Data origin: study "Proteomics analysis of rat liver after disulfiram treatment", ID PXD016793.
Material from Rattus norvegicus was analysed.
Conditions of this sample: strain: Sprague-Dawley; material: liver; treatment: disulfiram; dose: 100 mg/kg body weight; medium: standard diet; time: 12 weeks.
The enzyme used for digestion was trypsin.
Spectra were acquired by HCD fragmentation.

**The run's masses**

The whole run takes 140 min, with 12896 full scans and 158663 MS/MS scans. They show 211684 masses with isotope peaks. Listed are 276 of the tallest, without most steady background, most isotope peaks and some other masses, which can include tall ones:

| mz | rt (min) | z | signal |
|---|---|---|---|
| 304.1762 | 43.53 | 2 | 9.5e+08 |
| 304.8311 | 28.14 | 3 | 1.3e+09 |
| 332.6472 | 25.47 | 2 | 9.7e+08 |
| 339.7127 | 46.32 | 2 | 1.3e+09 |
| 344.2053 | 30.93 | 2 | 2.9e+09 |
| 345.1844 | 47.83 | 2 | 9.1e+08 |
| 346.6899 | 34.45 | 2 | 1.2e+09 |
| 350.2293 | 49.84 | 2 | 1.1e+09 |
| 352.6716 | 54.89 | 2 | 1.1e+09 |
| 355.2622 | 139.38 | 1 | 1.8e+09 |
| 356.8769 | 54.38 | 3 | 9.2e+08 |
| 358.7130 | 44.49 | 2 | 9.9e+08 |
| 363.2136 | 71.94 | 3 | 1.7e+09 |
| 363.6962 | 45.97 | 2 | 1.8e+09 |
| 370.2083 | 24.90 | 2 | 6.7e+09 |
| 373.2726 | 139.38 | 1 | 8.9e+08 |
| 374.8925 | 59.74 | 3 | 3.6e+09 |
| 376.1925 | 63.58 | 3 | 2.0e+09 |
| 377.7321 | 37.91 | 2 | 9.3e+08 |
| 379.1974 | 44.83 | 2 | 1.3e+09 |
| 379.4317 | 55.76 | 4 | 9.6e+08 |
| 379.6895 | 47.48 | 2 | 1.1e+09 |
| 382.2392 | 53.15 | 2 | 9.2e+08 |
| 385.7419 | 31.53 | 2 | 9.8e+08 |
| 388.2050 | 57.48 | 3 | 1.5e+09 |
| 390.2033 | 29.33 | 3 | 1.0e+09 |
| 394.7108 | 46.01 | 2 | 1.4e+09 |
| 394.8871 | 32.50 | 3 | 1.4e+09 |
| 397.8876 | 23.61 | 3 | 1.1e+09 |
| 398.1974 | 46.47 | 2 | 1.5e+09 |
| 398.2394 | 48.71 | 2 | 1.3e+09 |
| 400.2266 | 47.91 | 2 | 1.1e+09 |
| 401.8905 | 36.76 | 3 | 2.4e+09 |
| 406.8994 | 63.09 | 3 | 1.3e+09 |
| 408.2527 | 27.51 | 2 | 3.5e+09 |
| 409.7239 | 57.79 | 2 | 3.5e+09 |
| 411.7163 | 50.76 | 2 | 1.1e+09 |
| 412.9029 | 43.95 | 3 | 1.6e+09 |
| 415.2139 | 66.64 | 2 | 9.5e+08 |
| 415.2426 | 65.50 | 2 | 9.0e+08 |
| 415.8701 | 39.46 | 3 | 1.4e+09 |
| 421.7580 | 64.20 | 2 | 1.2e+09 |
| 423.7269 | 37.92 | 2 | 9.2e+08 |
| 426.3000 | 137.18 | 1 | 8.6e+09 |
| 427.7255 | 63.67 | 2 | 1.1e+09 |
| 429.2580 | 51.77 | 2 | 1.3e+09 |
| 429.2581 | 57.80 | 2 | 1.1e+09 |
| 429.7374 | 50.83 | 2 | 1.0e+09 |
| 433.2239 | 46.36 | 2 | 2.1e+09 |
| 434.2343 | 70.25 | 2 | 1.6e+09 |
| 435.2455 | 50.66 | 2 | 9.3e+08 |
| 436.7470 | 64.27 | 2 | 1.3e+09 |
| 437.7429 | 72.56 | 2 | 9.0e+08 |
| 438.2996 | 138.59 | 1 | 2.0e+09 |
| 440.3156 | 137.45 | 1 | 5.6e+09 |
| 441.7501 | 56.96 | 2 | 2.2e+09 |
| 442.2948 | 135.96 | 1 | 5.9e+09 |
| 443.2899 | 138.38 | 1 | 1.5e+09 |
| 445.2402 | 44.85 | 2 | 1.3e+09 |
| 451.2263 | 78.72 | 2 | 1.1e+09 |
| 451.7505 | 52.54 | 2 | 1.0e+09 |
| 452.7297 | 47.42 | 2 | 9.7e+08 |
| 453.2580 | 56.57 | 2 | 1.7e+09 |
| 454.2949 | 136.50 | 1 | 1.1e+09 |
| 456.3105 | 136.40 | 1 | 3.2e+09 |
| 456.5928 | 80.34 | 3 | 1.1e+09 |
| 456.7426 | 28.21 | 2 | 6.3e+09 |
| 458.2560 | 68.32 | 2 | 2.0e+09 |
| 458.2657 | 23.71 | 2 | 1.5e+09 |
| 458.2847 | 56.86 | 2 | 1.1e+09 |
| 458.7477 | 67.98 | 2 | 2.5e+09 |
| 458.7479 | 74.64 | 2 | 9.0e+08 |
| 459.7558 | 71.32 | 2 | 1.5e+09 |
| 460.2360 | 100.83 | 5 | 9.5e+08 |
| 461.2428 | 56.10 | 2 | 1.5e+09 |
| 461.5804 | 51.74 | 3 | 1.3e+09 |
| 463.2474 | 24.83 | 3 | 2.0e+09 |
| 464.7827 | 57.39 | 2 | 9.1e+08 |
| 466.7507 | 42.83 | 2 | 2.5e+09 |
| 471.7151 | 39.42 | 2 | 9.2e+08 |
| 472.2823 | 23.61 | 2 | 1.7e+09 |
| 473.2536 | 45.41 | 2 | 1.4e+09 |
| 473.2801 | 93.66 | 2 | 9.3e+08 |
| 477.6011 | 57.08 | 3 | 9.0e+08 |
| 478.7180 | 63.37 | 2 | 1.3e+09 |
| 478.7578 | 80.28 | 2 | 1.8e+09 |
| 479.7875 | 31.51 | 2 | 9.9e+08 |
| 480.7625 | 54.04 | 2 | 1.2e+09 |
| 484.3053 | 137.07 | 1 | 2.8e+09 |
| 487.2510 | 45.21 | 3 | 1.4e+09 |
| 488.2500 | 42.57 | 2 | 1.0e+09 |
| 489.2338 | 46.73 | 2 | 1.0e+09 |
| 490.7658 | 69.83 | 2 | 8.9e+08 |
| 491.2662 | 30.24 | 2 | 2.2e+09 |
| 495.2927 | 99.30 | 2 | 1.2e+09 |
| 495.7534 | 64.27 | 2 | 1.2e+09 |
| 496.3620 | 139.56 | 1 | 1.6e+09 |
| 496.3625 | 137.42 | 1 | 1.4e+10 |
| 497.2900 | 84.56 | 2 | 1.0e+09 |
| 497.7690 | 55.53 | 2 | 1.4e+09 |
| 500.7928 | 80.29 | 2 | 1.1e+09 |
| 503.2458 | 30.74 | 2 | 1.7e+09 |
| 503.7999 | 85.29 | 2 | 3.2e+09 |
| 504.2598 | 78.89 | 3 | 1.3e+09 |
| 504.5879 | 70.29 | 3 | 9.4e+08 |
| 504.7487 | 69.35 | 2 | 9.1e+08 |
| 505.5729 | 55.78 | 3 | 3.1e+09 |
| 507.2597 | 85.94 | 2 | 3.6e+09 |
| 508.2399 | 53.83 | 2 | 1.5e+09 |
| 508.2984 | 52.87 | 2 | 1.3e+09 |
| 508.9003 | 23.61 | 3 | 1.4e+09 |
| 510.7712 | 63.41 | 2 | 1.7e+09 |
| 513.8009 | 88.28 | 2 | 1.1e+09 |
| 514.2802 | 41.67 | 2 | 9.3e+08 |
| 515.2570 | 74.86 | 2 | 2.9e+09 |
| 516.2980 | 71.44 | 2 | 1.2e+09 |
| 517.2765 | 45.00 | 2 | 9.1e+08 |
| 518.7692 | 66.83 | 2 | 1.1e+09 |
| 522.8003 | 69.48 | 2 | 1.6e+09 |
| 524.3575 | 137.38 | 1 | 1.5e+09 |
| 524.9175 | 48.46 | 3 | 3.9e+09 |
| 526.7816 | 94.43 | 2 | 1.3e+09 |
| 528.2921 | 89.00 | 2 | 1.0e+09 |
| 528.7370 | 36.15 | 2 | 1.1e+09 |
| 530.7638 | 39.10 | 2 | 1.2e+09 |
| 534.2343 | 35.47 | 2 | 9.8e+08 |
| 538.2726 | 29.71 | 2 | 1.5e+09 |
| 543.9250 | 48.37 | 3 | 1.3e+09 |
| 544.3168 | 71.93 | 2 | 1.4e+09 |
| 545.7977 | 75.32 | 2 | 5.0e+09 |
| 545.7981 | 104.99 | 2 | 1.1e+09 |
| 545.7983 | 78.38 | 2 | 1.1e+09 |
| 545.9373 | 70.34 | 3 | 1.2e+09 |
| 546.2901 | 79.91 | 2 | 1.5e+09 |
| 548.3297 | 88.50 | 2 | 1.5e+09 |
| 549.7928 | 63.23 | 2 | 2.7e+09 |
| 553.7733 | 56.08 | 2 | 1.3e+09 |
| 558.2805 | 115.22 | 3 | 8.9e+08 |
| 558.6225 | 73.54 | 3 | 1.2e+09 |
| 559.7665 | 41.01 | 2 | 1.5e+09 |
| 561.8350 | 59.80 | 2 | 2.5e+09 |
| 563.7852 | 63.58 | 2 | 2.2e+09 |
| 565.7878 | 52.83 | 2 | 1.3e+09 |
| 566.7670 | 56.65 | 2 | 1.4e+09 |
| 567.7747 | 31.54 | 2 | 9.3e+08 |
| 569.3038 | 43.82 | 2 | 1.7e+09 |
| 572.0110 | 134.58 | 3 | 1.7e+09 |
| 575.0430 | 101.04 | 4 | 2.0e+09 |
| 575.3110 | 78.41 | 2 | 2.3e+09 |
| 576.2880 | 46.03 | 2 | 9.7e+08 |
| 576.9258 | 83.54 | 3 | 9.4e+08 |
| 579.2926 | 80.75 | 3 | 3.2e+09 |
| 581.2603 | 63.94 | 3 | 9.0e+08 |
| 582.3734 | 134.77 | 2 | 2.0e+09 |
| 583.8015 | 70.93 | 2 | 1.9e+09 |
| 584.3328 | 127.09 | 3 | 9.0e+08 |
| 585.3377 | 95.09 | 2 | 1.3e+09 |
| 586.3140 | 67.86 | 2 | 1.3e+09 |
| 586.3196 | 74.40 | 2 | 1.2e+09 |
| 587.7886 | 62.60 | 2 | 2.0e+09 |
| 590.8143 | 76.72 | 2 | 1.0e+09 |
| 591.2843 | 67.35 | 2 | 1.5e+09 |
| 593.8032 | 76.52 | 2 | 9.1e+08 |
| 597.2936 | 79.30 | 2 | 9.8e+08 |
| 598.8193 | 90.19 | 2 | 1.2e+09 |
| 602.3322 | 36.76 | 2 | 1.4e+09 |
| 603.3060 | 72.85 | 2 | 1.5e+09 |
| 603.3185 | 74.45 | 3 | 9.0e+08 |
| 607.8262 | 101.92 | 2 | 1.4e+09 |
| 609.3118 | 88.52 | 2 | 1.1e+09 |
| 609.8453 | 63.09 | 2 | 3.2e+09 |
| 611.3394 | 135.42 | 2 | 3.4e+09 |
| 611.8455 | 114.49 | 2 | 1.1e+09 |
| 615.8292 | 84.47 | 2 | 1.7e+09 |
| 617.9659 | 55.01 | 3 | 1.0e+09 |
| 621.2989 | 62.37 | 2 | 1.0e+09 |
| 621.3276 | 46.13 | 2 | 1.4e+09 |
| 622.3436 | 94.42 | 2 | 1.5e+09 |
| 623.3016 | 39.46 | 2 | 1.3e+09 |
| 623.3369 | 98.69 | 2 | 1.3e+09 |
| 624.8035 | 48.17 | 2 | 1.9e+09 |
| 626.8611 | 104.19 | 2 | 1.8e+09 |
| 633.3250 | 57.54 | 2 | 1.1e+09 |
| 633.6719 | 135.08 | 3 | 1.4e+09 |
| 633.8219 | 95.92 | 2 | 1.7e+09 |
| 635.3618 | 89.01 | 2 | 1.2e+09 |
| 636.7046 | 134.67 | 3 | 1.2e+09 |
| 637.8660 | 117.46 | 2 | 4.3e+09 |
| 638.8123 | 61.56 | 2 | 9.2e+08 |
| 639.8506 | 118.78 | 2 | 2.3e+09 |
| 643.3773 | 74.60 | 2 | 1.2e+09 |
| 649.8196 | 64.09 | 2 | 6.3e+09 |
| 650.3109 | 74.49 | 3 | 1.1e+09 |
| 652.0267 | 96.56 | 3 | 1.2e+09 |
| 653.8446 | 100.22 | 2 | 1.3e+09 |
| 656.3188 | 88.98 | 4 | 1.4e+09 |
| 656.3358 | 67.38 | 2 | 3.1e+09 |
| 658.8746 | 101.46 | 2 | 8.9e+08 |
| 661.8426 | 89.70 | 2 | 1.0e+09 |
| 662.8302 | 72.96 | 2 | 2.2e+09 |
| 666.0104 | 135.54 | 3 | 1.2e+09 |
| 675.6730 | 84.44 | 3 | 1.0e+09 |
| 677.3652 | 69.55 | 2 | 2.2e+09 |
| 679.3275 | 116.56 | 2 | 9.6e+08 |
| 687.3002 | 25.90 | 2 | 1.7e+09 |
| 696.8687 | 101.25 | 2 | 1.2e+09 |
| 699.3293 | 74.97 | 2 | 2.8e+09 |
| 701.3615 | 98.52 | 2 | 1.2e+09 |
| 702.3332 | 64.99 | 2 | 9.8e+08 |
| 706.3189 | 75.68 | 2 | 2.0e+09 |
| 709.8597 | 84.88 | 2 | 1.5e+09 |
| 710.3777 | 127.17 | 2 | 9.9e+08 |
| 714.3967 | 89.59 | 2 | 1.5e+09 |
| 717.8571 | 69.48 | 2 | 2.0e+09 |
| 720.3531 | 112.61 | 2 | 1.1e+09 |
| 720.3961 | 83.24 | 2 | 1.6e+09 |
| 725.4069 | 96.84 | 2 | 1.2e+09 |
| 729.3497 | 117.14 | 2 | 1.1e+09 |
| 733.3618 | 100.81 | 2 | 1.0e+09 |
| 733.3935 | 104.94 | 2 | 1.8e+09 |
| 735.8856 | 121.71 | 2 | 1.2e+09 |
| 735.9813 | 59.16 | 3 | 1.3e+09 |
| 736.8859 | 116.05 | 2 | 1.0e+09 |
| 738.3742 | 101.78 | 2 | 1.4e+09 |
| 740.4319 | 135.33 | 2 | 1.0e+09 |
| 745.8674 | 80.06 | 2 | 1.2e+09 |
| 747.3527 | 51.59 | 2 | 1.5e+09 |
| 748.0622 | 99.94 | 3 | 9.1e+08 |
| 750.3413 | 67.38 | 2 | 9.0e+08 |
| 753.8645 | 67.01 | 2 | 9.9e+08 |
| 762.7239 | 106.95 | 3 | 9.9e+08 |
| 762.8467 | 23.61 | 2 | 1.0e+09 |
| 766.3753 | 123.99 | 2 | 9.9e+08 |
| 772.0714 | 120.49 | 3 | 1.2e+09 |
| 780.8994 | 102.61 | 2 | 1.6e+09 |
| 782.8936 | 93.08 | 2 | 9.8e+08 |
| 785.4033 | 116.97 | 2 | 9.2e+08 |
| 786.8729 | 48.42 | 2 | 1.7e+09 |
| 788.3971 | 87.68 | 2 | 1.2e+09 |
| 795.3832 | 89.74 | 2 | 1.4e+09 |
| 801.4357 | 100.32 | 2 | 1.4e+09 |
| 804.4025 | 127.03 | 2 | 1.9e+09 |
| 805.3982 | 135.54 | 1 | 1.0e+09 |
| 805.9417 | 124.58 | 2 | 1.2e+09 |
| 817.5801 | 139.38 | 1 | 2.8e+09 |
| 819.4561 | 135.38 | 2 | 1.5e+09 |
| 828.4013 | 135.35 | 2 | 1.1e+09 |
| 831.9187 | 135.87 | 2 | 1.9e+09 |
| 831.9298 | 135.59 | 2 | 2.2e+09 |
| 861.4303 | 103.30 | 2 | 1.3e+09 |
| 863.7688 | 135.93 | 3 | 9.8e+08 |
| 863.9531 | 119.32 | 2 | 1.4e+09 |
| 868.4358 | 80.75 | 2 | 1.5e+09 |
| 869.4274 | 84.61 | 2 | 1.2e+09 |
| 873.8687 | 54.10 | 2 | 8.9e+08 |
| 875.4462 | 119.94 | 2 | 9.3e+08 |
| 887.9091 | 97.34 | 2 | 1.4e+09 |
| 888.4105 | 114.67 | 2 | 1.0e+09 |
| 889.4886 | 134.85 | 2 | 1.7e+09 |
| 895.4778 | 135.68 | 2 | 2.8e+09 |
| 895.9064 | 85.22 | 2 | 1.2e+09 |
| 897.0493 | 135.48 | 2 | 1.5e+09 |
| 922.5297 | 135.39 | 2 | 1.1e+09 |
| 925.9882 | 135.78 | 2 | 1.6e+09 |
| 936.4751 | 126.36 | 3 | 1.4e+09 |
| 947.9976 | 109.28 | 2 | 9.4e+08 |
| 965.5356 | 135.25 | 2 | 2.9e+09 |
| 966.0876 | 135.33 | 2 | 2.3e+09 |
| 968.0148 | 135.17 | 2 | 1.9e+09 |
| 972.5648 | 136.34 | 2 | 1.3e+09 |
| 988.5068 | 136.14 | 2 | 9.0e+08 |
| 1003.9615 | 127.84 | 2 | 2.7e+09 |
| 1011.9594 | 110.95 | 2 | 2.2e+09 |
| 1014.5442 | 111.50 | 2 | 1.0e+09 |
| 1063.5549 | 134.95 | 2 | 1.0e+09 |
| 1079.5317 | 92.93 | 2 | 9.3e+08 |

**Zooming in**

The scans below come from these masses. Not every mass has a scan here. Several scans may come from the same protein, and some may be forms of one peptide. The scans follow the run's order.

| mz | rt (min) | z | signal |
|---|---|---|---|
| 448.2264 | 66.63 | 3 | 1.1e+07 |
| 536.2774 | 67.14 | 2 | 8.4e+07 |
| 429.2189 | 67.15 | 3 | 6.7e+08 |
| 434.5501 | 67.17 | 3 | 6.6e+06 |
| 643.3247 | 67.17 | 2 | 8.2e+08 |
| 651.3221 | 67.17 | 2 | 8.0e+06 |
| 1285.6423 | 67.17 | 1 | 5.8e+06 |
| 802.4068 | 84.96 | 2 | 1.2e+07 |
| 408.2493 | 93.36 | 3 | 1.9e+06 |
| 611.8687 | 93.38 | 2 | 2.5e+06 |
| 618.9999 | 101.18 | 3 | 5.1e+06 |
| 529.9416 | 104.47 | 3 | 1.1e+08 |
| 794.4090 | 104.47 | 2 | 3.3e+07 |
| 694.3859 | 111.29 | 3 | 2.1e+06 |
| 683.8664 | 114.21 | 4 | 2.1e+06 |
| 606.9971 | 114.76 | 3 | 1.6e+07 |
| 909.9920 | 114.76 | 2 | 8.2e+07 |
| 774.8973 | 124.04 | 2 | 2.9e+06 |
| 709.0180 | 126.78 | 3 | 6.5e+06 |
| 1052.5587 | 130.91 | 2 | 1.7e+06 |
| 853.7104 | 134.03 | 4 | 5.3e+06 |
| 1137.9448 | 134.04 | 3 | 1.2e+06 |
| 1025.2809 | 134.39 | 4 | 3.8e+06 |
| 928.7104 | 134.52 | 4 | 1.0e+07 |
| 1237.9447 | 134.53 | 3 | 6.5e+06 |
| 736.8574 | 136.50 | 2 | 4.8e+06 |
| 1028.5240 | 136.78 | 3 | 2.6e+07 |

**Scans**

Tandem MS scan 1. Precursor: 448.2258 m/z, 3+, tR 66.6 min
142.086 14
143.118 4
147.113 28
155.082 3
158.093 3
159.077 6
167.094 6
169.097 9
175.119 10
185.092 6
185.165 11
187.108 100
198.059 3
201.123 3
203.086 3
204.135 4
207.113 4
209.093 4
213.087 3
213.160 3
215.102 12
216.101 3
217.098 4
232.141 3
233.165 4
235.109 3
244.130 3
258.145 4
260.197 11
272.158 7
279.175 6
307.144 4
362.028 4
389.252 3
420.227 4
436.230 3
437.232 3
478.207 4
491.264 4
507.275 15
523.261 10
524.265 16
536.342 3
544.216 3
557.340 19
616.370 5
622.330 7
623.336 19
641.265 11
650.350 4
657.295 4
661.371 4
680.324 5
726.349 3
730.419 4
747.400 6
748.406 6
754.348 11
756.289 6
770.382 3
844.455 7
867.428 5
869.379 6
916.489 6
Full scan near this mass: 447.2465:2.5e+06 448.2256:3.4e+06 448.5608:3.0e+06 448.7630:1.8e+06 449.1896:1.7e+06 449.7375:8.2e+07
Rank 1: DVDPGEH(+57.02)YIIK 0.75
Assignments:
147.113	y1 +K
260.197	y2 +I
536.342	y4 +YI
730.419	y5 +H(+57.02)
916.489	y7 +GE
507.275	y8^2+ +P
215.102	b2 +DV
187.108	a2
478.207	PGEH(+57.02) internal
544.216	GEH(+57.02)Y internal
641.265	PGEH(+57.02)Y internal
754.348	PGEH(+57.02)YI internal

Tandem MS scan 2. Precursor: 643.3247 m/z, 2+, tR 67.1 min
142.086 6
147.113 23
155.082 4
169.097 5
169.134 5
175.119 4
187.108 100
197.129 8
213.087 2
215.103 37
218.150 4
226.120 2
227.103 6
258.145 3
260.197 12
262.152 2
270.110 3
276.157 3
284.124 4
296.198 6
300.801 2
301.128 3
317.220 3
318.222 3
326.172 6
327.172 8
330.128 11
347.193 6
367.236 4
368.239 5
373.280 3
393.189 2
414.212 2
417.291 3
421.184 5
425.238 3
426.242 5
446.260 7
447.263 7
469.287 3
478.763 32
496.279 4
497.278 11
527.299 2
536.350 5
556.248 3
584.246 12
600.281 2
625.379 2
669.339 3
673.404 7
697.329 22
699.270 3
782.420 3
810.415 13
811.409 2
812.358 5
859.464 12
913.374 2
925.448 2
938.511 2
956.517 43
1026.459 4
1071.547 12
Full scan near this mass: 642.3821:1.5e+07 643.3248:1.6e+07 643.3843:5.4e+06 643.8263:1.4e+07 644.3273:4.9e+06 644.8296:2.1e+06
Rank 1: DVDPGEHYIIK 0.99
Assignments:
147.113	y1 +K
260.197	y2 +I
373.280	y3 +I
536.350	y4 +Y
673.404	y5 +H
859.464	y7 +GE
956.517	y8 +P
478.763	y8^2+
1071.547	y9 +D
215.103	b2 +DV
330.128	b3 +D
913.374	b8
1026.459	b9 +I
938.511	y8-H2O
187.108	a2
155.082	PG internal
213.087	DP internal
270.110	DPG internal
284.124	PGE internal
301.128	HY internal
414.212	HYI internal
421.184	PGEH internal
527.299	HYII internal
584.246	PGEHY internal
697.329	PGEHYI internal

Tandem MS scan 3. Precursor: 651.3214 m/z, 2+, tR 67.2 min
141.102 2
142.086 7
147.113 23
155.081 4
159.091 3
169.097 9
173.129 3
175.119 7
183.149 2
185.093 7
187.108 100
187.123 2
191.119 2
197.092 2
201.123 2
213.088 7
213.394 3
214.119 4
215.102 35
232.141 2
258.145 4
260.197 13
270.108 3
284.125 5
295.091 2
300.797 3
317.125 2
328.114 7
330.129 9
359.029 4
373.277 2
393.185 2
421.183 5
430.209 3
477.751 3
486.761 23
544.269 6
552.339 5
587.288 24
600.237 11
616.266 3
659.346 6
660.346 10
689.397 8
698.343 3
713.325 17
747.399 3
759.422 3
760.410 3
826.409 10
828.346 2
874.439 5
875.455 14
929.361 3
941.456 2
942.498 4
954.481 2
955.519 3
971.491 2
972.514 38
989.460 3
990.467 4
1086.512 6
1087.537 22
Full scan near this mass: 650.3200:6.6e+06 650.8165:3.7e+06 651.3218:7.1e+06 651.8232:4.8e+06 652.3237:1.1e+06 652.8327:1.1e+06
Rank 1: DVDPGEH(+15.99)YIIK 0.40
Assignments:
147.113	y1 +K
260.197	y2 +I
373.277	y3 +I
689.397	y5 +H(+15.99)Y
875.455	y7 +GE
972.514	y8 +P
486.761	y8^2+
1087.537	y9 +D
544.269	y9^2+
215.102	b2 +DV
330.129	b3 +D
929.361	b8
477.751	y8-H2O^2+
197.092	b2-H2O
187.108	a2
155.081	PG internal
185.093	DP-CO internal
213.088	DP internal
270.108	DPG internal
284.125	PGE internal
317.125	H(+15.99)Y internal
430.209	H(+15.99)YI internal
600.237	PGEH(+15.99)Y internal
713.325	PGEH(+15.99)YI internal

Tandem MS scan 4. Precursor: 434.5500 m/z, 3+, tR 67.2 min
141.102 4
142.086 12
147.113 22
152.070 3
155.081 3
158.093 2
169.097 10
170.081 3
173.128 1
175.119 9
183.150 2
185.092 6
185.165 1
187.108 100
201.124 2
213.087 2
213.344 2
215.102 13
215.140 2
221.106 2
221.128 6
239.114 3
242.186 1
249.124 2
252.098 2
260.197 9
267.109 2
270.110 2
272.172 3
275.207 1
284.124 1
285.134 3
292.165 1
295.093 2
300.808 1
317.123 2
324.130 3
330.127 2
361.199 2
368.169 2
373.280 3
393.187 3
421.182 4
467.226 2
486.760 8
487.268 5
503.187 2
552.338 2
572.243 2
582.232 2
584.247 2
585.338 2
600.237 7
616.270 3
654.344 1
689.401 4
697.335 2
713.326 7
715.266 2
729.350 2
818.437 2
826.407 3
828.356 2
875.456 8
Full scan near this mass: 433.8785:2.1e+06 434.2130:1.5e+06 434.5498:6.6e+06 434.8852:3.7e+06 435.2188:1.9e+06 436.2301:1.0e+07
Against scan 2, the neutral mass is about 15.99 Da heavier. Shared peaks include scan 2's b2, b3, y1, y2 and y3. Shifted by that mass, divided by the ion's charge: that scan's y5 to 689.401, y7 to 875.456, y8^2+ to 486.760.
Rank 1: DVDPGEH(+15.99)YIIK 0.50
Assignments:
147.113	y1 +K
260.197	y2 +I
373.280	y3 +I
689.401	y5 +H(+15.99)Y
818.437	y6 +E
875.456	y7 +G
486.760	y8^2+ +P
215.102	b2 +DV
330.127	b3 +D
242.186	y2-H2O
187.108	a2
155.081	PG internal
185.092	DP-CO internal
213.087	DP internal
270.110	DPG internal
284.124	PGE internal
317.123	H(+15.99)Y internal
503.187	GEH(+15.99)Y internal
600.237	PGEH(+15.99)Y internal
713.326	PGEH(+15.99)YI internal

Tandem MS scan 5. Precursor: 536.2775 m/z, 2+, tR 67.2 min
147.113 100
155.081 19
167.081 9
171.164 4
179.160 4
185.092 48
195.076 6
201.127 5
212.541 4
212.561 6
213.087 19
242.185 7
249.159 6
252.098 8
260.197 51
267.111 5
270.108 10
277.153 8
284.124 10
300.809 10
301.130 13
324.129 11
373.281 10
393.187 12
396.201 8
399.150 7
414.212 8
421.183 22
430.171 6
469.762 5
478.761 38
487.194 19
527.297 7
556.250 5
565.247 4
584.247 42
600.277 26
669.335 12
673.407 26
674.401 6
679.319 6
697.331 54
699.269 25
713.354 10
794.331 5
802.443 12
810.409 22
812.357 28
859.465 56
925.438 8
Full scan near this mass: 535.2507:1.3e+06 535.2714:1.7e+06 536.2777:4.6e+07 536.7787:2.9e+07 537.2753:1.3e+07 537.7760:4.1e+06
Against scan 2, this peptide measures about 214.09 Da lighter. The two peak together, so the shorter may have broken off the longer in the ion source. The peaks in common include scan 2's y1, y2, y3, y5, y7 and y8^2+. Shifted by that mass: that scan's b8 to 699.269 (b6 here), b9 to 812.357 (b7 here).
Rank 1: DPGEHYIIK 0.99
Assignments:
147.113	y1 +K
260.197	y2 +I
373.281	y3 +I
673.407	y5 +HY
802.443	y6 +E
859.465	y7 +G
478.761	y8^2+ +P
213.087	b2 +DP
270.108	b3 +G
399.150	b4 +E
699.269	b6 +HY
812.357	b7 +I
925.438	b8 +I
242.185	y2-H2O
469.762	y8-H2O^2+
195.076	b2-H2O
252.098	b3-H2O
185.092	a2
155.081	PG internal
249.159	YI-CO internal
267.111	EH internal
277.153	YI internal
284.124	PGE internal
301.130	HY internal
324.129	GEH internal
414.212	HYI internal
421.183	PGEH internal
430.171	EHY internal
487.194	GEHY internal
527.297	HYII internal
584.247	PGEHY internal
697.331	PGEHYI internal

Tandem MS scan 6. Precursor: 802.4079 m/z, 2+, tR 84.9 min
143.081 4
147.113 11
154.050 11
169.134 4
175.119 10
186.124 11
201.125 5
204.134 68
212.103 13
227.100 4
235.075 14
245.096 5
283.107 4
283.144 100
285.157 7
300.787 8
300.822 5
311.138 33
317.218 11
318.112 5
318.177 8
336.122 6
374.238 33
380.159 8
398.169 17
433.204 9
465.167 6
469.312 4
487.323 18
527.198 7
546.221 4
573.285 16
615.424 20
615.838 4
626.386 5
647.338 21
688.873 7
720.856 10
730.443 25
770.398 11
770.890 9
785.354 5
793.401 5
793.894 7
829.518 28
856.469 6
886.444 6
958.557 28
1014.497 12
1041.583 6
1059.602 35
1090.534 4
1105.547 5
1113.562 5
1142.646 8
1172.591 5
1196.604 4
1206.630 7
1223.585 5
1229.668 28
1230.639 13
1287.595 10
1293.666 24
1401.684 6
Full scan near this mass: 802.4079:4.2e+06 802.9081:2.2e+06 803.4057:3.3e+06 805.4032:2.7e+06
Rank 1: YFSM(+15.99)TEVDKLGIGK 0.99
Assignments:
147.113	y1 +K
204.134	y2 +G
317.218	y3 +I
374.238	y4 +G
487.323	y5 +L
615.424	y6 +K
730.443	y7 +D
829.518	y8 +V
958.557	y9 +E
1059.602	y10 +T
1206.630	y11 +M(+15.99)
1293.666	y12 +S
647.338	y12^2+
311.138	b2 +YF
398.169	b3 +S
1287.595	b11
186.124	y2-H2O
1041.583	y10-H2O
1142.646	y11-CH4SO
1229.668	y12-CH4SO
380.159	b3-H2O
527.198	b4-H2O
1223.585	b11-CH4SO
283.144	a2
793.401	parent-H2O^2+
793.894	parent-NH3^2+
235.075	SM(+15.99) internal
318.112	SM(+15.99)T-H2O internal
336.122	SM(+15.99)T internal
465.167	SM(+15.99)TE internal

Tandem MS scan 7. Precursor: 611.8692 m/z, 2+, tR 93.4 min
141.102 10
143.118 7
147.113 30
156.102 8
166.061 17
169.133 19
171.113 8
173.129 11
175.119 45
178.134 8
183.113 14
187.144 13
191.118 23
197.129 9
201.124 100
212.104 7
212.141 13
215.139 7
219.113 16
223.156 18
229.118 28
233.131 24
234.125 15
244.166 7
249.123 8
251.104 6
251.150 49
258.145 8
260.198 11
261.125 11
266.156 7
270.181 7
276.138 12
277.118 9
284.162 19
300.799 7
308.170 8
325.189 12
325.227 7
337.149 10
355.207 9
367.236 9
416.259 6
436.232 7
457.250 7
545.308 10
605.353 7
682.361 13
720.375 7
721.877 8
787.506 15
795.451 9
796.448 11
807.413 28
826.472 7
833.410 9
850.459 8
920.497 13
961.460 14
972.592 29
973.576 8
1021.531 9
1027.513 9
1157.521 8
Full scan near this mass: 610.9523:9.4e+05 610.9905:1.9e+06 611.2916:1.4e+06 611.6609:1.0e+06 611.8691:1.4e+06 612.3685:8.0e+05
Rank 1: LHGQPVAFLLK 0.99
Assignments:
147.113	y1 +K
260.198	y2 +L
787.506	y7
972.592	y9 +GQ
251.150	b2 +LH
308.170	b3 +G
436.232	b4 +Q
850.459	b8
223.156	a2

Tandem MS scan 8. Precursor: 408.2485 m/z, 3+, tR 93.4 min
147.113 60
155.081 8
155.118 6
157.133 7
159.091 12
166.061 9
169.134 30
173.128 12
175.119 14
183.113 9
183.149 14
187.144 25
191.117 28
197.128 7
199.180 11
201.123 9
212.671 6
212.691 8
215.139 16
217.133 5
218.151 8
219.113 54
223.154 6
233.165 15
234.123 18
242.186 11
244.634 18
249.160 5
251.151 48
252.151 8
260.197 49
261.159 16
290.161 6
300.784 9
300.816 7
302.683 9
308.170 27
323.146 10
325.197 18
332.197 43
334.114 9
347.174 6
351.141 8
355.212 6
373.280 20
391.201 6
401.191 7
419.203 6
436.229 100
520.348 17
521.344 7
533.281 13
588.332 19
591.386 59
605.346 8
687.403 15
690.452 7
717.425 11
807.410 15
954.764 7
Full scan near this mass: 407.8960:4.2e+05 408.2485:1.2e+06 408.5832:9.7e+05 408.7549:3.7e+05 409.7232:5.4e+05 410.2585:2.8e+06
The same neutral mass as scan 7, at another charge and at about the same time. Shared peaks include that scan's b2, b3, b4, y1 and y2.
Rank 1: LHGQPVAFLLK 0.99
Assignments:
147.113	y1 +K
260.197	y2 +L
373.280	y3 +L
187.144	y3^2+
520.348	y4 +F
591.386	y5 +A
690.452	y6 +V
251.151	b2 +LH
308.170	b3 +G
436.229	b4 +Q
533.281	b5 +P
242.186	y2-H2O
290.161	b3-H2O
419.203	b4-NH3
223.154	a2
169.134	PV-CO internal
191.117	AF-CO internal
197.128	PV internal
219.113	AF internal
233.165	FL-CO internal
261.159	FL internal
323.146	HGQ internal
332.197	AFL internal

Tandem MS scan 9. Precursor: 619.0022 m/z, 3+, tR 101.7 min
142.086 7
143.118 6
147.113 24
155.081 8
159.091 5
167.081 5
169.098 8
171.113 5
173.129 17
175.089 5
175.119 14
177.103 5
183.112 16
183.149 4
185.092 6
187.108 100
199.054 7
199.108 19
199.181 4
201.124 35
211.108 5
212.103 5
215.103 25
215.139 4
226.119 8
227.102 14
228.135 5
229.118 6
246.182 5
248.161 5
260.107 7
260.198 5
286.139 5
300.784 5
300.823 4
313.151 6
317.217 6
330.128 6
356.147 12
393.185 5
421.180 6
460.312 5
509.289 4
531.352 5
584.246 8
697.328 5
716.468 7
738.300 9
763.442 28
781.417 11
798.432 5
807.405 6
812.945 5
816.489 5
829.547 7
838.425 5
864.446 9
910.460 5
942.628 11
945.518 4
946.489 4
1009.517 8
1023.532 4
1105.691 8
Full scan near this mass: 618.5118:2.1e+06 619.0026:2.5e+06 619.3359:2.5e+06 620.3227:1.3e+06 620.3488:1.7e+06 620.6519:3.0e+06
Relative to scan 2, the neutral mass is about 569.35 Da heavier. Recurring here: that scan's b2, b3, y1 and y2. Moved by the same mass, divided by the ion's charge: that scan's y3 to 942.628 (y8 here), y4 to 1105.691 (y9 here), y8^2+ to 763.442 (y13^2+ here).
Rank 1: DVDPGEHYIIK(+57.02)TLGIK 0.90
Assignments:
147.113	y1 +K
260.198	y2 +I
317.217	y3 +G
531.352	y5 +TL
716.468	y6 +K(+57.02)
829.547	y7 +I
942.628	y8 +I
1105.691	y9 +Y
763.442	y13^2+
215.103	b2 +DV
330.128	b3 +D
187.108	a2
421.180	PGEH internal
584.246	PGEHY internal
697.328	PGEHYI internal

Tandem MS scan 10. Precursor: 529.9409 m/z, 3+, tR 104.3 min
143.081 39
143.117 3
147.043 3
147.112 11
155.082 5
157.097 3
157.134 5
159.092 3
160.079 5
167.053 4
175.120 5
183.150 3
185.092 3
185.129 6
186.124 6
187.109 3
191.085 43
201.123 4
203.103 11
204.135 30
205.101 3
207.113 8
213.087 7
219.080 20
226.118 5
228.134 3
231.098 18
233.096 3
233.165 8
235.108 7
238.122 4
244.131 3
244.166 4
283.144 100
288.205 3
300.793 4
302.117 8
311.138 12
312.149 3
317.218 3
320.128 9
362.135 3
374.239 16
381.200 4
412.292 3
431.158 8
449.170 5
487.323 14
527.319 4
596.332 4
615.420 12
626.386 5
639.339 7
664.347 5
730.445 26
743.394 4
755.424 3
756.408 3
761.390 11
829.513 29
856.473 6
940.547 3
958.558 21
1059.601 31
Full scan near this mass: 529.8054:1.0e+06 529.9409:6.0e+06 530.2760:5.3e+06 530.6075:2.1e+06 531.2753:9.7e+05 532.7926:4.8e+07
Against scan 6, this peptide measures about 16.00 Da lighter. Shared peaks include scan 6's y3, y4, y5, y6, y7, y8, y9 and y10. Shifted by that mass, divided by the ion's charge: that scan's y12^2+ to 639.339.
Rank 1: YFSMTEVDKLGIGK 0.99
Assignments:
147.112	y1 +K
204.135	y2 +G
317.218	y3 +I
374.239	y4 +G
487.323	y5 +L
244.166	y5^2+
615.420	y6 +K
730.445	y7 +D
829.513	y8 +V
958.558	y9 +E
1059.601	y10 +T
639.339	y12^2+ +SM
311.138	b2 +YF
186.124	y2-H2O
187.109	y2-NH3
940.547	y9-H2O
283.144	a2
191.085	SM-CO internal
203.103	TE-CO internal
205.101	MT-CO internal
207.113	FS-CO internal
213.087	TE-H2O internal
219.080	SM internal
228.134	GIG internal
231.098	TE internal
233.096	MT internal
235.108	FS internal
244.131	DK internal
302.117	SMT-H2O internal
320.128	SMT internal
362.135	MTE internal
412.292	KLGI internal
449.170	SMTE internal

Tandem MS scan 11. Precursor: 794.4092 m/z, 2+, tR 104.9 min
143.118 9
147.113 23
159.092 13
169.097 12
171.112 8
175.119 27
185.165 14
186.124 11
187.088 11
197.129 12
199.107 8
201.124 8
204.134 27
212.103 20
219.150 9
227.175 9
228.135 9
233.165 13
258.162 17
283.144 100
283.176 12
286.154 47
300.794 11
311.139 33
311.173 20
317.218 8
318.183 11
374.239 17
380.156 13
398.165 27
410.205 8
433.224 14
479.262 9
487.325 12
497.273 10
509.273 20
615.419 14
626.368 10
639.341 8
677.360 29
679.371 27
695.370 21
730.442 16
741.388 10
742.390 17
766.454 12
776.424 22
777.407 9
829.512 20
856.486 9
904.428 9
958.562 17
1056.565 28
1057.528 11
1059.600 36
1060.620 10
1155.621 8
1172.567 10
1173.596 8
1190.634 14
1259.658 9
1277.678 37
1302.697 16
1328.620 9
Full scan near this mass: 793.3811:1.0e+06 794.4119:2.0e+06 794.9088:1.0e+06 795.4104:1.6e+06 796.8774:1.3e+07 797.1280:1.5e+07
Same neutral mass as scan 10, in a different charge state. Shared peaks include that scan's y4, y5, y6, y7, y8, y9, y10 and y12^2+.
Rank 1: YFSMTEVDKLGIGK 0.99
Assignments:
147.113	y1 +K
204.134	y2 +G
317.218	y3 +I
374.239	y4 +G
487.325	y5 +L
615.419	y6 +K
730.442	y7 +D
829.512	y8 +V
958.562	y9 +E
1059.600	y10 +T
1190.634	y11 +M
1277.678	y12 +S
639.341	y12^2+
311.139	b2 +YF
186.124	y2-H2O
1259.658	y12-H2O
380.156	b3-H2O
283.144	a2
143.118	LG-CO internal
171.112	LG internal
228.135	GIG internal

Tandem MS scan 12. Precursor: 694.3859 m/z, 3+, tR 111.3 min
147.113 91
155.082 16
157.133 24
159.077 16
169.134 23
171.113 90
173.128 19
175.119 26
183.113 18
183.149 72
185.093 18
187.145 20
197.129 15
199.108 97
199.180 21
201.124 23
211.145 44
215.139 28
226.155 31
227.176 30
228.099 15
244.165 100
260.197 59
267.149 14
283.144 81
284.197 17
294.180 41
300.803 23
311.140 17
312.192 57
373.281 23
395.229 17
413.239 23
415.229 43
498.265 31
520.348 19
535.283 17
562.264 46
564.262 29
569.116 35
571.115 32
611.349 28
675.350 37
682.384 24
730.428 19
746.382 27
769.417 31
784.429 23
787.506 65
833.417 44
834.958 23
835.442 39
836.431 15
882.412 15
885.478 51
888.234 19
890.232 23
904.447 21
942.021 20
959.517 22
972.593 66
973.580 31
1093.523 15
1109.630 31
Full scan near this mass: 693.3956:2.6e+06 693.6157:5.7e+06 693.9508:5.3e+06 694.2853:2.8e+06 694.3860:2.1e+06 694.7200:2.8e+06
Against scan 7, this peptide measures about 858.41 Da heavier. The peaks in common include scan 7's y1, y2, y7 and y9.
Rank 1: TPLTTSSGNLHGQPVAFLLK 0.99
Assignments:
147.113	y1 +K
260.197	y2 +L
373.281	y3 +L
187.145	y3^2+
520.348	y4 +F
787.506	y7 +PVA
972.593	y9 +GQ
784.429	y15^2+
834.958	y16^2+ +T
885.478	y17^2+ +T
942.021	y18^2+ +L
199.108	b2 +TP
312.192	b3 +L
413.239	b4 +T
294.180	b3-H2O
395.229	b4-H2O
959.517	b19-NH3^2+
171.113	a2
284.197	a3

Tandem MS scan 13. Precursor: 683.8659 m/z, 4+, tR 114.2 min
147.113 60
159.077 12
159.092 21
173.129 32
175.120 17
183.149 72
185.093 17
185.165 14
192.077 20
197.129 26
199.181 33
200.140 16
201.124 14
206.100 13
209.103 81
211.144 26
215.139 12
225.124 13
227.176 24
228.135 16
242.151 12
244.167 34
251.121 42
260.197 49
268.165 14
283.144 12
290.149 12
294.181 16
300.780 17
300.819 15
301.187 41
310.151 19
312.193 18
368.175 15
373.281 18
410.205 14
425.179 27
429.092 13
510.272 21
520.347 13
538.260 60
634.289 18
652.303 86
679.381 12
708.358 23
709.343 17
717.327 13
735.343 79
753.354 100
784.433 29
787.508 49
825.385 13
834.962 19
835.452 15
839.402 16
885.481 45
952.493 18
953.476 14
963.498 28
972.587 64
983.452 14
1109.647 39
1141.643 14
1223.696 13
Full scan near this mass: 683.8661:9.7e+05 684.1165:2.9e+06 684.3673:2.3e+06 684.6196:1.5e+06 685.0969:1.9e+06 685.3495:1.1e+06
Against scan 12, this peptide measures about 651.30 Da heavier. Recurring here: scan 12's y2, y3, y4, y7, y9, y15^2+, y16^2+ and y17^2+. Shifted by that mass: that scan's b3 to 963.498 (b9 here).
Rank 1: AHTDINTPLTTSSGNLHGQPVAFLLK 0.99
Assignments:
147.113	y1 +K
260.197	y2 +L
373.281	y3 +L
520.347	y4 +F
787.508	y7 +PVA
972.587	y9 +GQ
1109.647	y10 +H
784.433	y15^2+
834.962	y16^2+ +T
885.481	y17^2+ +T
209.103	b2 +AH
310.151	b3 +T
425.179	b4 +D
538.260	b5 +I
652.303	b6 +N
753.354	b7 +T
963.498	b9 +PL
634.289	b6-H2O
735.343	b7-H2O
368.175	b7-H2O^2+
183.149	PL-CO internal
197.129	PV internal
199.181	LL-CO internal
200.140	IN-CO internal
211.144	PL internal
215.139	LT internal
227.176	LL internal
228.135	IN internal
268.165	PVA internal
294.181	TPL-H2O internal
312.193	TPL internal

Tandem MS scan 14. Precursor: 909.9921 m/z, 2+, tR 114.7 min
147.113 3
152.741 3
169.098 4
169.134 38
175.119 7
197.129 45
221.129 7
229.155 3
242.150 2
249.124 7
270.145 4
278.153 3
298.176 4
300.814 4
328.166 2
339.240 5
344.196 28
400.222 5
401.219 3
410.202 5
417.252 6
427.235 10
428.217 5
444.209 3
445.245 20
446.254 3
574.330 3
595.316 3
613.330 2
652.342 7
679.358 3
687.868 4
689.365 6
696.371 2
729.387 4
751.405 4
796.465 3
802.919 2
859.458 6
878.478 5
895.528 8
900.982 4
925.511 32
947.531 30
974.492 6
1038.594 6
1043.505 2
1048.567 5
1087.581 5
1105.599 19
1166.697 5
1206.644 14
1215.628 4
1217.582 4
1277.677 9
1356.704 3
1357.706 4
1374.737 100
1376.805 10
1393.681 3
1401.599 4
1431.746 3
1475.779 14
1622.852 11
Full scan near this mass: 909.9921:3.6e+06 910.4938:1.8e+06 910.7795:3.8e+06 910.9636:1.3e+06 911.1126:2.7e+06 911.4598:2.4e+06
Rank 1: PVFTPATGTPVVGGLSYR 0.99
Assignments:
175.119	y1 +R
595.316	y5
652.342	y6 +G
751.405	y7 +V
947.531	y9 +PV
1048.567	y10 +T
1105.599	y11 +G
1206.644	y12 +T
1277.677	y13 +A
1374.737	y14 +P
687.868	y14^2+
1475.779	y15 +T
1622.852	y16 +F
197.129	b2 +PV
344.196	b3 +F
445.245	b4 +T
613.330	b6 +PA
1087.581	y11-H2O
1356.704	y14-H2O
1357.706	y14-NH3
679.358	y14-NH3^2+
729.387	y15-H2O^2+
802.919	y16-H2O^2+
427.235	b4-H2O
696.371	b7-H2O
169.134	a2
417.252	a4
900.982	parent-H2O^2+
169.098	PA internal
221.129	FT-CO internal
249.124	FT internal
270.145	TPA internal
298.176	TPV internal
428.217	PATGT internal

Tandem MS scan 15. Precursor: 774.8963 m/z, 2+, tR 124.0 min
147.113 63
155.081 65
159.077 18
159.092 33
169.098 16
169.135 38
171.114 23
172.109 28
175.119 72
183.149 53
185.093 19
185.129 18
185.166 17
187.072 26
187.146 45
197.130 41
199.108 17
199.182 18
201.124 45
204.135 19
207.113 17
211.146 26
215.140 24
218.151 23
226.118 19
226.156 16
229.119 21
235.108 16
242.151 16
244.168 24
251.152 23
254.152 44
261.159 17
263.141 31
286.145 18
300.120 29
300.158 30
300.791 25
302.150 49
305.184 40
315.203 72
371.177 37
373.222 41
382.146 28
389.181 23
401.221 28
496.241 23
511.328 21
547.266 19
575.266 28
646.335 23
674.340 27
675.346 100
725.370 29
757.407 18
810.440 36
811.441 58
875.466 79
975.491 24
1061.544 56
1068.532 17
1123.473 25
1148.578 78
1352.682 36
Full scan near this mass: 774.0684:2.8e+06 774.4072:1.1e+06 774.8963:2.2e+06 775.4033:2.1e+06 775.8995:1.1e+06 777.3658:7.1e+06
Rank 1: VPGFSWVTPC(+57.02)ISAK 0.99
Assignments:
147.113	y1 +K
218.151	y2 +A
305.184	y3 +S
675.346	y6 +PC(+57.02)I
875.466	y8 +VT
1061.544	y9 +W
1148.578	y10 +S
1352.682	y12 +GF
725.370	y13^2+ +P
197.130	b2 +VP
254.152	b3 +G
401.221	b4 +F
674.340	b6 +SW
201.124	y2-NH3
169.135	a2
226.156	a3
646.335	a6
302.150	PGF internal
371.177	PC(+57.02)I internal
575.266	PGFSW internal
159.092	W immonium

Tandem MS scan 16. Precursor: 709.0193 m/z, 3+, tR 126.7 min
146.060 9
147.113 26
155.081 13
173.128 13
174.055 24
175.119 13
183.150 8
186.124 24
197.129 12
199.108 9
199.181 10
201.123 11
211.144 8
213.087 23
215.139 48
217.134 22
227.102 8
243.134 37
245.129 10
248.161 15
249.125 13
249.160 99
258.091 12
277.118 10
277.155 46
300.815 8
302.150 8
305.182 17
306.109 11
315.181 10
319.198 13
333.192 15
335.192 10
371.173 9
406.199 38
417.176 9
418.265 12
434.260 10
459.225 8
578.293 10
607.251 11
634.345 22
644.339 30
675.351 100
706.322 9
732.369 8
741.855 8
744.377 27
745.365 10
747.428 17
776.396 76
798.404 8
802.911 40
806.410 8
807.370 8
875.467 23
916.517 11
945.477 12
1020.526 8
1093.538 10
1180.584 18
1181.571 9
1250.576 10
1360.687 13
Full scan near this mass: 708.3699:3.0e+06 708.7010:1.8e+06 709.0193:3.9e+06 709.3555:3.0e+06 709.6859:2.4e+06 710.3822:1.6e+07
Relative to scan 15, this peptide measures about 576.26 Da heavier. The peaks in common include that scan's y1, y3, y6 and y8. Shifted by that mass: scan 15's b6 to 1250.576 (b11 here).
Rank 1: GKFPDVPGFSW(+31.99)VTPC(+57.02)ISAK 0.90
Assignments:
147.113	y1 +K
305.182	y3 +SA
418.265	y4 +I
578.293	y5 +C(+57.02)
675.351	y6 +P
776.396	y7 +T
875.467	y8 +V
1093.538	y9 +W(+31.99)
1180.584	y10 +S
186.124	b2 +GK
333.192	b3 +F
644.339	b6 +PDV
798.404	b8 +PG
945.477	b9 +F
1250.576	b11 +SW(+31.99)
201.123	y2-NH3
315.181	b3-H2O
302.150	PGF internal
371.173	PC(+57.02)I internal
459.225	FPDV internal
607.251	PGFSW(+31.99) internal
706.322	PGFSW(+31.99)V internal

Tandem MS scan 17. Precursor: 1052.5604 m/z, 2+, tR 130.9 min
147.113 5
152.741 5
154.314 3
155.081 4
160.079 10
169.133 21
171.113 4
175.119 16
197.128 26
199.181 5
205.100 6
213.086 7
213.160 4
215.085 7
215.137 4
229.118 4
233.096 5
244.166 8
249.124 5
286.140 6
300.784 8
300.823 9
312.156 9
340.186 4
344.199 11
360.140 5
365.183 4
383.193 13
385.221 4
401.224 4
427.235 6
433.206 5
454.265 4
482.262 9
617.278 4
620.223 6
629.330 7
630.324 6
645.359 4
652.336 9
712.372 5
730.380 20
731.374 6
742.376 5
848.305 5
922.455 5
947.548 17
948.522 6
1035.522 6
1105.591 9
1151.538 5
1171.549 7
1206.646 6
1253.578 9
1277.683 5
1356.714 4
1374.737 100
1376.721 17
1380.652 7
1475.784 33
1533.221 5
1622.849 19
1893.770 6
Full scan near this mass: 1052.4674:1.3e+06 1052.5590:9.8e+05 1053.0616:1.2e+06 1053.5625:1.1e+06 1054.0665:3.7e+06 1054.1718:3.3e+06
Relative to scan 14, this peptide measures about 285.14 Da heavier. Shared peaks include that scan's y1, y6, y11, y12, y13, y14, y15 and y16. Shifted by that mass: scan 14's b2 to 482.262 (b5 here), b3 to 629.330 (b6 here), b4 to 730.380 (b7 here).
Rank 1: GLDPVFTPATGTPVVGGLSYR 0.99
Assignments:
175.119	y1 +R
652.336	y6
1105.591	y11
1206.646	y12 +T
1277.683	y13 +A
1374.737	y14 +P
1475.784	y15 +T
1622.849	y16 +F
171.113	b2 +GL
286.140	b3 +D
383.193	b4 +P
482.262	b5 +V
629.330	b6 +F
730.380	b7 +T
1356.714	y14-H2O
365.183	b4-H2O
712.372	b7-H2O
454.265	a5
169.133	PV-CO internal
197.128	PV internal
213.086	DP internal
229.118	LD internal
249.124	FT internal
312.156	DPV internal
344.199	PVF internal

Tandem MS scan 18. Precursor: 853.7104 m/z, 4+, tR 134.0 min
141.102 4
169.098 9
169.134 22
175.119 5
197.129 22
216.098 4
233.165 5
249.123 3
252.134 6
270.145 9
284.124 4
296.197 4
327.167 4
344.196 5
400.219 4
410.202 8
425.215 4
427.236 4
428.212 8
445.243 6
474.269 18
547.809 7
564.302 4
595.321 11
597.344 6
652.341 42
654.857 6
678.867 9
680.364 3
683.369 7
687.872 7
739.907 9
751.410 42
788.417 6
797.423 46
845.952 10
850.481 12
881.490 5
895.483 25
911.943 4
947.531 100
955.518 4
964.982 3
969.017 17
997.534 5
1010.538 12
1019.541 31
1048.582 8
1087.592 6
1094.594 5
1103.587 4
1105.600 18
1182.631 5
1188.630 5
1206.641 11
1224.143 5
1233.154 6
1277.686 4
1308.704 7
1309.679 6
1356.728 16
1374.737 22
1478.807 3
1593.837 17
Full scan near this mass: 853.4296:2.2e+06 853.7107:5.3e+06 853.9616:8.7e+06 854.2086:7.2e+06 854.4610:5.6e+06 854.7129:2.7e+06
Relative to scan 17, this peptide measures about 1307.71 Da heavier. Recurring here: scan 17's y1, y6, y11, y12, y13 and y14. Moved by the same mass: scan 17's b2 to 1478.807 (b13 here), b3 to 1593.837 (b14 here).
Rank 1: KRPIHLSFDVDGLDPVFTPATGTPVVGGLSYR 0.99
Assignments:
175.119	y1 +R
425.215	y3 +SY
595.321	y5 +GL
652.341	y6 +G
751.410	y7 +V
850.481	y8 +V
947.531	y9 +P
474.269	y9^2+
1048.582	y10 +T
1105.600	y11 +G
1206.641	y12 +T
1277.686	y13 +A
1374.737	y14 +P
687.872	y14^2+
547.809	b9^2+
597.344	b10^2+ +V
1308.704	b11 +D
654.857	b11^2+
683.369	b12^2+ +G
1478.807	b13 +L
739.907	b13^2+
1593.837	b14 +D
797.423	b14^2+
845.952	b15^2+ +P
564.302	b15^3+
895.483	b16^2+ +V
969.017	b17^2+ +F
1019.541	b18^2+ +T
1103.587	b20^2+ +PA
1182.631	b22^2+ +TG
1233.154	b23^2+ +T
1087.592	y11-H2O
1188.630	y12-H2O
1356.728	y14-H2O
678.867	y14-H2O^2+
788.417	b14-H2O^2+
1010.538	b18-H2O^2+
1224.143	b23-H2O^2+
141.102	PA-CO internal
169.098	PA internal
169.134	PV-CO internal
197.129	PV internal
249.123	FT internal
252.134	TPA-H2O internal
270.145	TPA internal
296.197	PVV internal
327.167	PATG internal
344.196	PVF internal
428.212	PATGT internal
445.243	PVFT internal

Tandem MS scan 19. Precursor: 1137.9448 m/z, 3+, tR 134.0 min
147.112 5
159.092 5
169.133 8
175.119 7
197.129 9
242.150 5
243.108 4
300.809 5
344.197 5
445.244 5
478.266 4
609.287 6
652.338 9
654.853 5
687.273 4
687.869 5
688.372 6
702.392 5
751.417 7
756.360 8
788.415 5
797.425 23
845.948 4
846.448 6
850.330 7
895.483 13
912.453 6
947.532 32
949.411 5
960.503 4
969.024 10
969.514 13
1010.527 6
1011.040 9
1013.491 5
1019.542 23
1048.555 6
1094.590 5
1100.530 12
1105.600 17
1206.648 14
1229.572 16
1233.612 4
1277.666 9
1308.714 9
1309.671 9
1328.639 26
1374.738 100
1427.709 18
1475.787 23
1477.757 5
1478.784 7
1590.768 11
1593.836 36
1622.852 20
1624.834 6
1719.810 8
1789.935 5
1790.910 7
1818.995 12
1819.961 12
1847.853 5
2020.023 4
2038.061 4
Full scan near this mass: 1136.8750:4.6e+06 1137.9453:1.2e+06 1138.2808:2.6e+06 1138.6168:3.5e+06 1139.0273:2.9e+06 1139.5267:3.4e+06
Same neutral mass as scan 18, in a different charge state and at about the same time. The peaks in common include that scan's y6, y7, y9, y11, y12, y13, y14 and y14^2+.
Rank 1: KRPIHLSFDVDGLDPVFTPATGTPVVGGLSYR 0.90
Assignments:
175.119	y1 +R
652.338	y6
751.417	y7 +V
947.532	y9 +PV
1105.600	y11 +GT
1206.648	y12 +T
1277.666	y13 +A
1374.738	y14 +P
687.869	y14^2+
1475.787	y15 +T
1622.852	y16 +F
1818.995	y18 +PV
1094.590	b9
1308.714	b11 +VD
654.853	b11^2+
1478.784	b13 +GL
1593.836	b14 +D
797.425	b14^2+
845.948	b15^2+ +P
1789.935	b16 +V
895.483	b16^2+
969.024	b17^2+ +F
2038.061	b18 +T
1019.542	b18^2+
788.415	b14-H2O^2+
960.503	b17-NH3^2+
1010.527	b18-H2O^2+
1011.040	b18-NH3^2+
169.133	PV-CO internal
197.129	PV internal
344.197	PVF internal
445.244	PVFT internal
688.372	y14^2+ iso1
846.448	b15^2+ iso1

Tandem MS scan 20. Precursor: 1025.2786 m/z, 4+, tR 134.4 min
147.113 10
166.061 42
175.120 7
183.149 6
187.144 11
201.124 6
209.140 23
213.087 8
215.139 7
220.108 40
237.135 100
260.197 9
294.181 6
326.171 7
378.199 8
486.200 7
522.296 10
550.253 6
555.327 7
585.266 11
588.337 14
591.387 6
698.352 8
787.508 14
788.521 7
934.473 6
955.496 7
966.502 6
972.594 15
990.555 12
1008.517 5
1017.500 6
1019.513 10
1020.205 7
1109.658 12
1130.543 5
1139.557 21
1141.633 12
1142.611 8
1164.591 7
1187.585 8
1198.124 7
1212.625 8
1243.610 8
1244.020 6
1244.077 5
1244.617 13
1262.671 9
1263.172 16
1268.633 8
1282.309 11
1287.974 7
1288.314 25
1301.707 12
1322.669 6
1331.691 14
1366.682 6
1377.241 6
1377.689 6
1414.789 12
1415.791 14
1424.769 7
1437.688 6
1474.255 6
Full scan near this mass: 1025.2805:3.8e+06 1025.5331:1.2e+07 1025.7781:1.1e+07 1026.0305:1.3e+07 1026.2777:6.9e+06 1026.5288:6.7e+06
Rank 1: VHPDLC(+57.02)VIW(+31.99)VDAHTDINTPLTTSSGNLHGQPVAFLLK 0.35
Assignments:
147.113	y1 +K
260.197	y2 +L
187.144	y3^2+ +L
591.387	y5 +AF
787.508	y7 +PV
972.594	y9 +GQ
1109.658	y10 +H
555.327	y10^2+
990.555	y19^2+
1262.671	y24^2+
1287.974	y35^3+
237.135	b2 +VH
934.473	b8
1437.688	b12
209.140	a2
326.171	PDL internal
486.200	PDLC(+57.02) internal
585.266	PDLC(+57.02)V internal
698.352	PDLC(+57.02)VI internal
1263.172	y24^2+ iso1
1288.314	y35^3+ iso1

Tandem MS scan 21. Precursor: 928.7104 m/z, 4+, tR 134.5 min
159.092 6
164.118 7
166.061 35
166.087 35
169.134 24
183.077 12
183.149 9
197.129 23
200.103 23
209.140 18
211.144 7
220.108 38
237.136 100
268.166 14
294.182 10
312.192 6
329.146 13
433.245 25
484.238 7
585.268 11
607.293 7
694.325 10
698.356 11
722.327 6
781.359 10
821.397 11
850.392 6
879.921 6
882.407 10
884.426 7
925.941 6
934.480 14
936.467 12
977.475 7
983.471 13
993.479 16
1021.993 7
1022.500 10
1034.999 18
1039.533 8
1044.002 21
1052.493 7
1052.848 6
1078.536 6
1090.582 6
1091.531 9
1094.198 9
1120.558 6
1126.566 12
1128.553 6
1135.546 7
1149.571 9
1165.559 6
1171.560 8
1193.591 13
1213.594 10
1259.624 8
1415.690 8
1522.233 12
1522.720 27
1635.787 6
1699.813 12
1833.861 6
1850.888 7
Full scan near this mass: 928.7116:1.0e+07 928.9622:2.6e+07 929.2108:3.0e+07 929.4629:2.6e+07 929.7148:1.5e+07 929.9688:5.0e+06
Rank 1: VHPDLC(+57.02)VIWVDAHTDINTPLTTSSGNLHGQPVAF 0.90
Assignments:
166.087	y1 +F
433.245	y4 +PVA
1039.533	y10
1126.566	y11 +S
1213.594	y12 +S
1415.690	y14 +TT
237.136	b2 +VH
722.327	b6
821.397	b7 +V
934.480	b8 +I
1120.558	b9 +W
879.921	b15^2+
936.467	b16^2+ +I
993.479	b17^2+ +N
1044.002	b18^2+ +T
1022.500	y10-NH3
209.140	a2
169.134	PV-CO internal
183.149	PL-CO internal
197.129	PV internal
211.144	PL internal
268.166	PVA internal
294.182	TPL-H2O internal
312.192	TPL internal
585.268	PDLC(+57.02)V internal
698.356	PDLC(+57.02)VI internal
159.092	W immonium

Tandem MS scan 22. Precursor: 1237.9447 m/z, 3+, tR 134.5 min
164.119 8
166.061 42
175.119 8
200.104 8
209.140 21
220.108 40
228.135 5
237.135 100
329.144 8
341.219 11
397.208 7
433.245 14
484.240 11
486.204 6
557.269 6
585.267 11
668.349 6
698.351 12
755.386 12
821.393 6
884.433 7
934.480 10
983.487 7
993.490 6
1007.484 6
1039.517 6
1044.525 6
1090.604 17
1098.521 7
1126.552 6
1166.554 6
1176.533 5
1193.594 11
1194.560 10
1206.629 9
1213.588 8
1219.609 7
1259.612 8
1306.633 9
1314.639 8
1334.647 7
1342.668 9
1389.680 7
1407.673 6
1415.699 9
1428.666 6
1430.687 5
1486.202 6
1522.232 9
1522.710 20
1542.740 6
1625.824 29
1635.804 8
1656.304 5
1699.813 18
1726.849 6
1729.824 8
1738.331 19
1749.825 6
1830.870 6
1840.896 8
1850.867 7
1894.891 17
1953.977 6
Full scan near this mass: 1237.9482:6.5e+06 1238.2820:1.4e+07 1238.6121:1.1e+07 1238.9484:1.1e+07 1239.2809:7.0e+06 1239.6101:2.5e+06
The same neutral mass as scan 21, at another charge and at about the same time. The peaks in common include that scan's b7, b8, b17^2+, y4, y10, y11, y12 and y14.
Rank 1: VHPDLC(+57.02)VIWVDAHTDINTPLTTSSGNLHGQPVAF 0.99
Assignments:
433.245	y4
755.386	y7 +HGQ
1039.517	y10 +GNL
1126.552	y11 +S
1213.588	y12 +S
1314.639	y13 +T
1415.699	y14 +T
1625.824	y16 +PL
1726.849	y17 +T
1840.896	y18 +N
1953.977	y19 +I
1389.680	y26^2+
237.135	b2 +VH
821.393	b7
934.480	b8 +I
1219.609	b10 +WV
1334.647	b11 +D
1542.740	b13 +AH
993.490	b17^2+
1738.331	b32^2+
1729.824	b32-NH3^2+
209.140	a2
228.135	IN internal
585.267	PDLC(+57.02)V internal
698.351	PDLC(+57.02)VI internal

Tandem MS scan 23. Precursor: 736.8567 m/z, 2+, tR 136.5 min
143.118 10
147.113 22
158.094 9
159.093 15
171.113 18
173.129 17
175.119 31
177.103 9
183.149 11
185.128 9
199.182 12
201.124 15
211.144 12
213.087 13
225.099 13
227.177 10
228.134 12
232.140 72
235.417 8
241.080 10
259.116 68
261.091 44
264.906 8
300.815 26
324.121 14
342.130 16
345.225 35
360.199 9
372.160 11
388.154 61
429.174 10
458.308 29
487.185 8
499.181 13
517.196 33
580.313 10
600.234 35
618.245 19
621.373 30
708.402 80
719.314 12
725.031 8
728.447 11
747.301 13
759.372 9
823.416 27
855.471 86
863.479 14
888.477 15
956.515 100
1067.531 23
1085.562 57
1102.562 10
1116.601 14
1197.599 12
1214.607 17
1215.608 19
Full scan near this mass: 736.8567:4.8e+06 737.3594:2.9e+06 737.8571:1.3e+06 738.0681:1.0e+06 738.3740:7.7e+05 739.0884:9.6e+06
Rank 1: (+27.99)-VMEETFSYLLGR 0.90
Assignments:
175.119	y1 +R
232.140	y2 +G
345.225	y3 +L
458.308	y4 +L
621.373	y5 +Y
708.402	y6 +S
855.471	y7 +F
956.515	y8 +T
1085.562	y9 +E
1214.607	y10 +E
388.154	b3 +(+27.99)-VME
517.196	b4 +E
618.245	b5 +T
158.094	y1-NH3
499.181	b4-H2O
600.234	b5-H2O
747.301	b6-H2O
143.118	LG-CO internal
171.113	LG internal
199.182	LL-CO internal
227.177	LL internal
261.091	ME internal
1215.608	y10 iso1

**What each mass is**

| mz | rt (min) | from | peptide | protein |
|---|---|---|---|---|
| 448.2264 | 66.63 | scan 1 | DVDPGEH(+57.02)YIIK (uncertain) | Arg1, if the peptide is right |
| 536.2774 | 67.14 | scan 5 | DPGEHYIIK | Arg1 |
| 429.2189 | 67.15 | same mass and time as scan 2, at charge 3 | DVDPGEHYIIK | Arg1 |
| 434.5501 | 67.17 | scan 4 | DVDPGEH(+15.99)YIIK (uncertain) | Arg1, if the peptide is right |
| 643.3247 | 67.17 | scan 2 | DVDPGEHYIIK | Arg1 |
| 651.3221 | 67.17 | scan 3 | DVDPGEH(+15.99)YIIK (only a guess) | Arg1, if the peptide is right |
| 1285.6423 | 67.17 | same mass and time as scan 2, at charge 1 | DVDPGEHYIIK | Arg1 |
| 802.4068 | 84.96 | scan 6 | YFSM(+15.99)TEVDKLGIGK | Arg1 |
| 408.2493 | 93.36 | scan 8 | LHGQPVAFLLK | Arg1 |
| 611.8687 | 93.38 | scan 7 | LHGQPVAFLLK | Arg1 |
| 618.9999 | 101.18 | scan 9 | DVDPGEHYIIK(+57.02)TLGIK | Arg1 |
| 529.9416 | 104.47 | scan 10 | YFSMTEVDKLGIGK | Arg1 |
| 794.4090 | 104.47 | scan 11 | YFSMTEVDKLGIGK | Arg1 |
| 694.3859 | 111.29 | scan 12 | TPLTTSSGNLHGQPVAFLLK | Arg1 |
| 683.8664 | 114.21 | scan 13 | AHTDINTPLTTSSGNLHGQPVAFLLK | Arg1 |
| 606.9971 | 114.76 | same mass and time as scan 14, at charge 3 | PVFTPATGTPVVGGLSYR | Arg1 |
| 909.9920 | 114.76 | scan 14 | PVFTPATGTPVVGGLSYR | Arg1 |
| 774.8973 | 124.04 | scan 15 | VPGFSWVTPC(+57.02)ISAK | Arg1 |
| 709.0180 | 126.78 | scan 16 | GKFPDVPGFSW(+31.99)VTPC(+57.02)ISAK | Arg1 |
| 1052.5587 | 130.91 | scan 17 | GLDPVFTPATGTPVVGGLSYR | Arg1 |
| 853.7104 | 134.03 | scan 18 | KRPIHLSFDVDGLDPVFTPATGTPVVGGLSYR | Arg1 |
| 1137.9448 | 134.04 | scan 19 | KRPIHLSFDVDGLDPVFTPATGTPVVGGLSYR | Arg1 |
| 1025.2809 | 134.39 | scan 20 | VHPDLC(+57.02)VIW(+31.99)VDAHTDINTPLTTSSGNLHGQPVAFLLK (only a guess) | Arg1, if the peptide is right |
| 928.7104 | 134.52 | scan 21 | VHPDLC(+57.02)VIWVDAHTDINTPLTTSSGNLHGQPVAF | Arg1 |
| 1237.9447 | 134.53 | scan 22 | VHPDLC(+57.02)VIWVDAHTDINTPLTTSSGNLHGQPVAF | Arg1 |
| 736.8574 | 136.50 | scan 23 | (+27.99)-VMEETFSYLLGR | Arg1 |
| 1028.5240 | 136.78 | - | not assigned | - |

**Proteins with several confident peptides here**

- Scans 2, 5, 6, 7, 8, 9, 10, 11, 12, 13, 14, 15, 16, 17, 18, 19, 21, 22 and 23: 14 peptides of Arginase-1 (Arg1, P07824). These scans cover residues 114-150, 154-172, 181-222 and 224-255 of its 323 residues. Scans 1, 3, 4 and 20 may belong here too.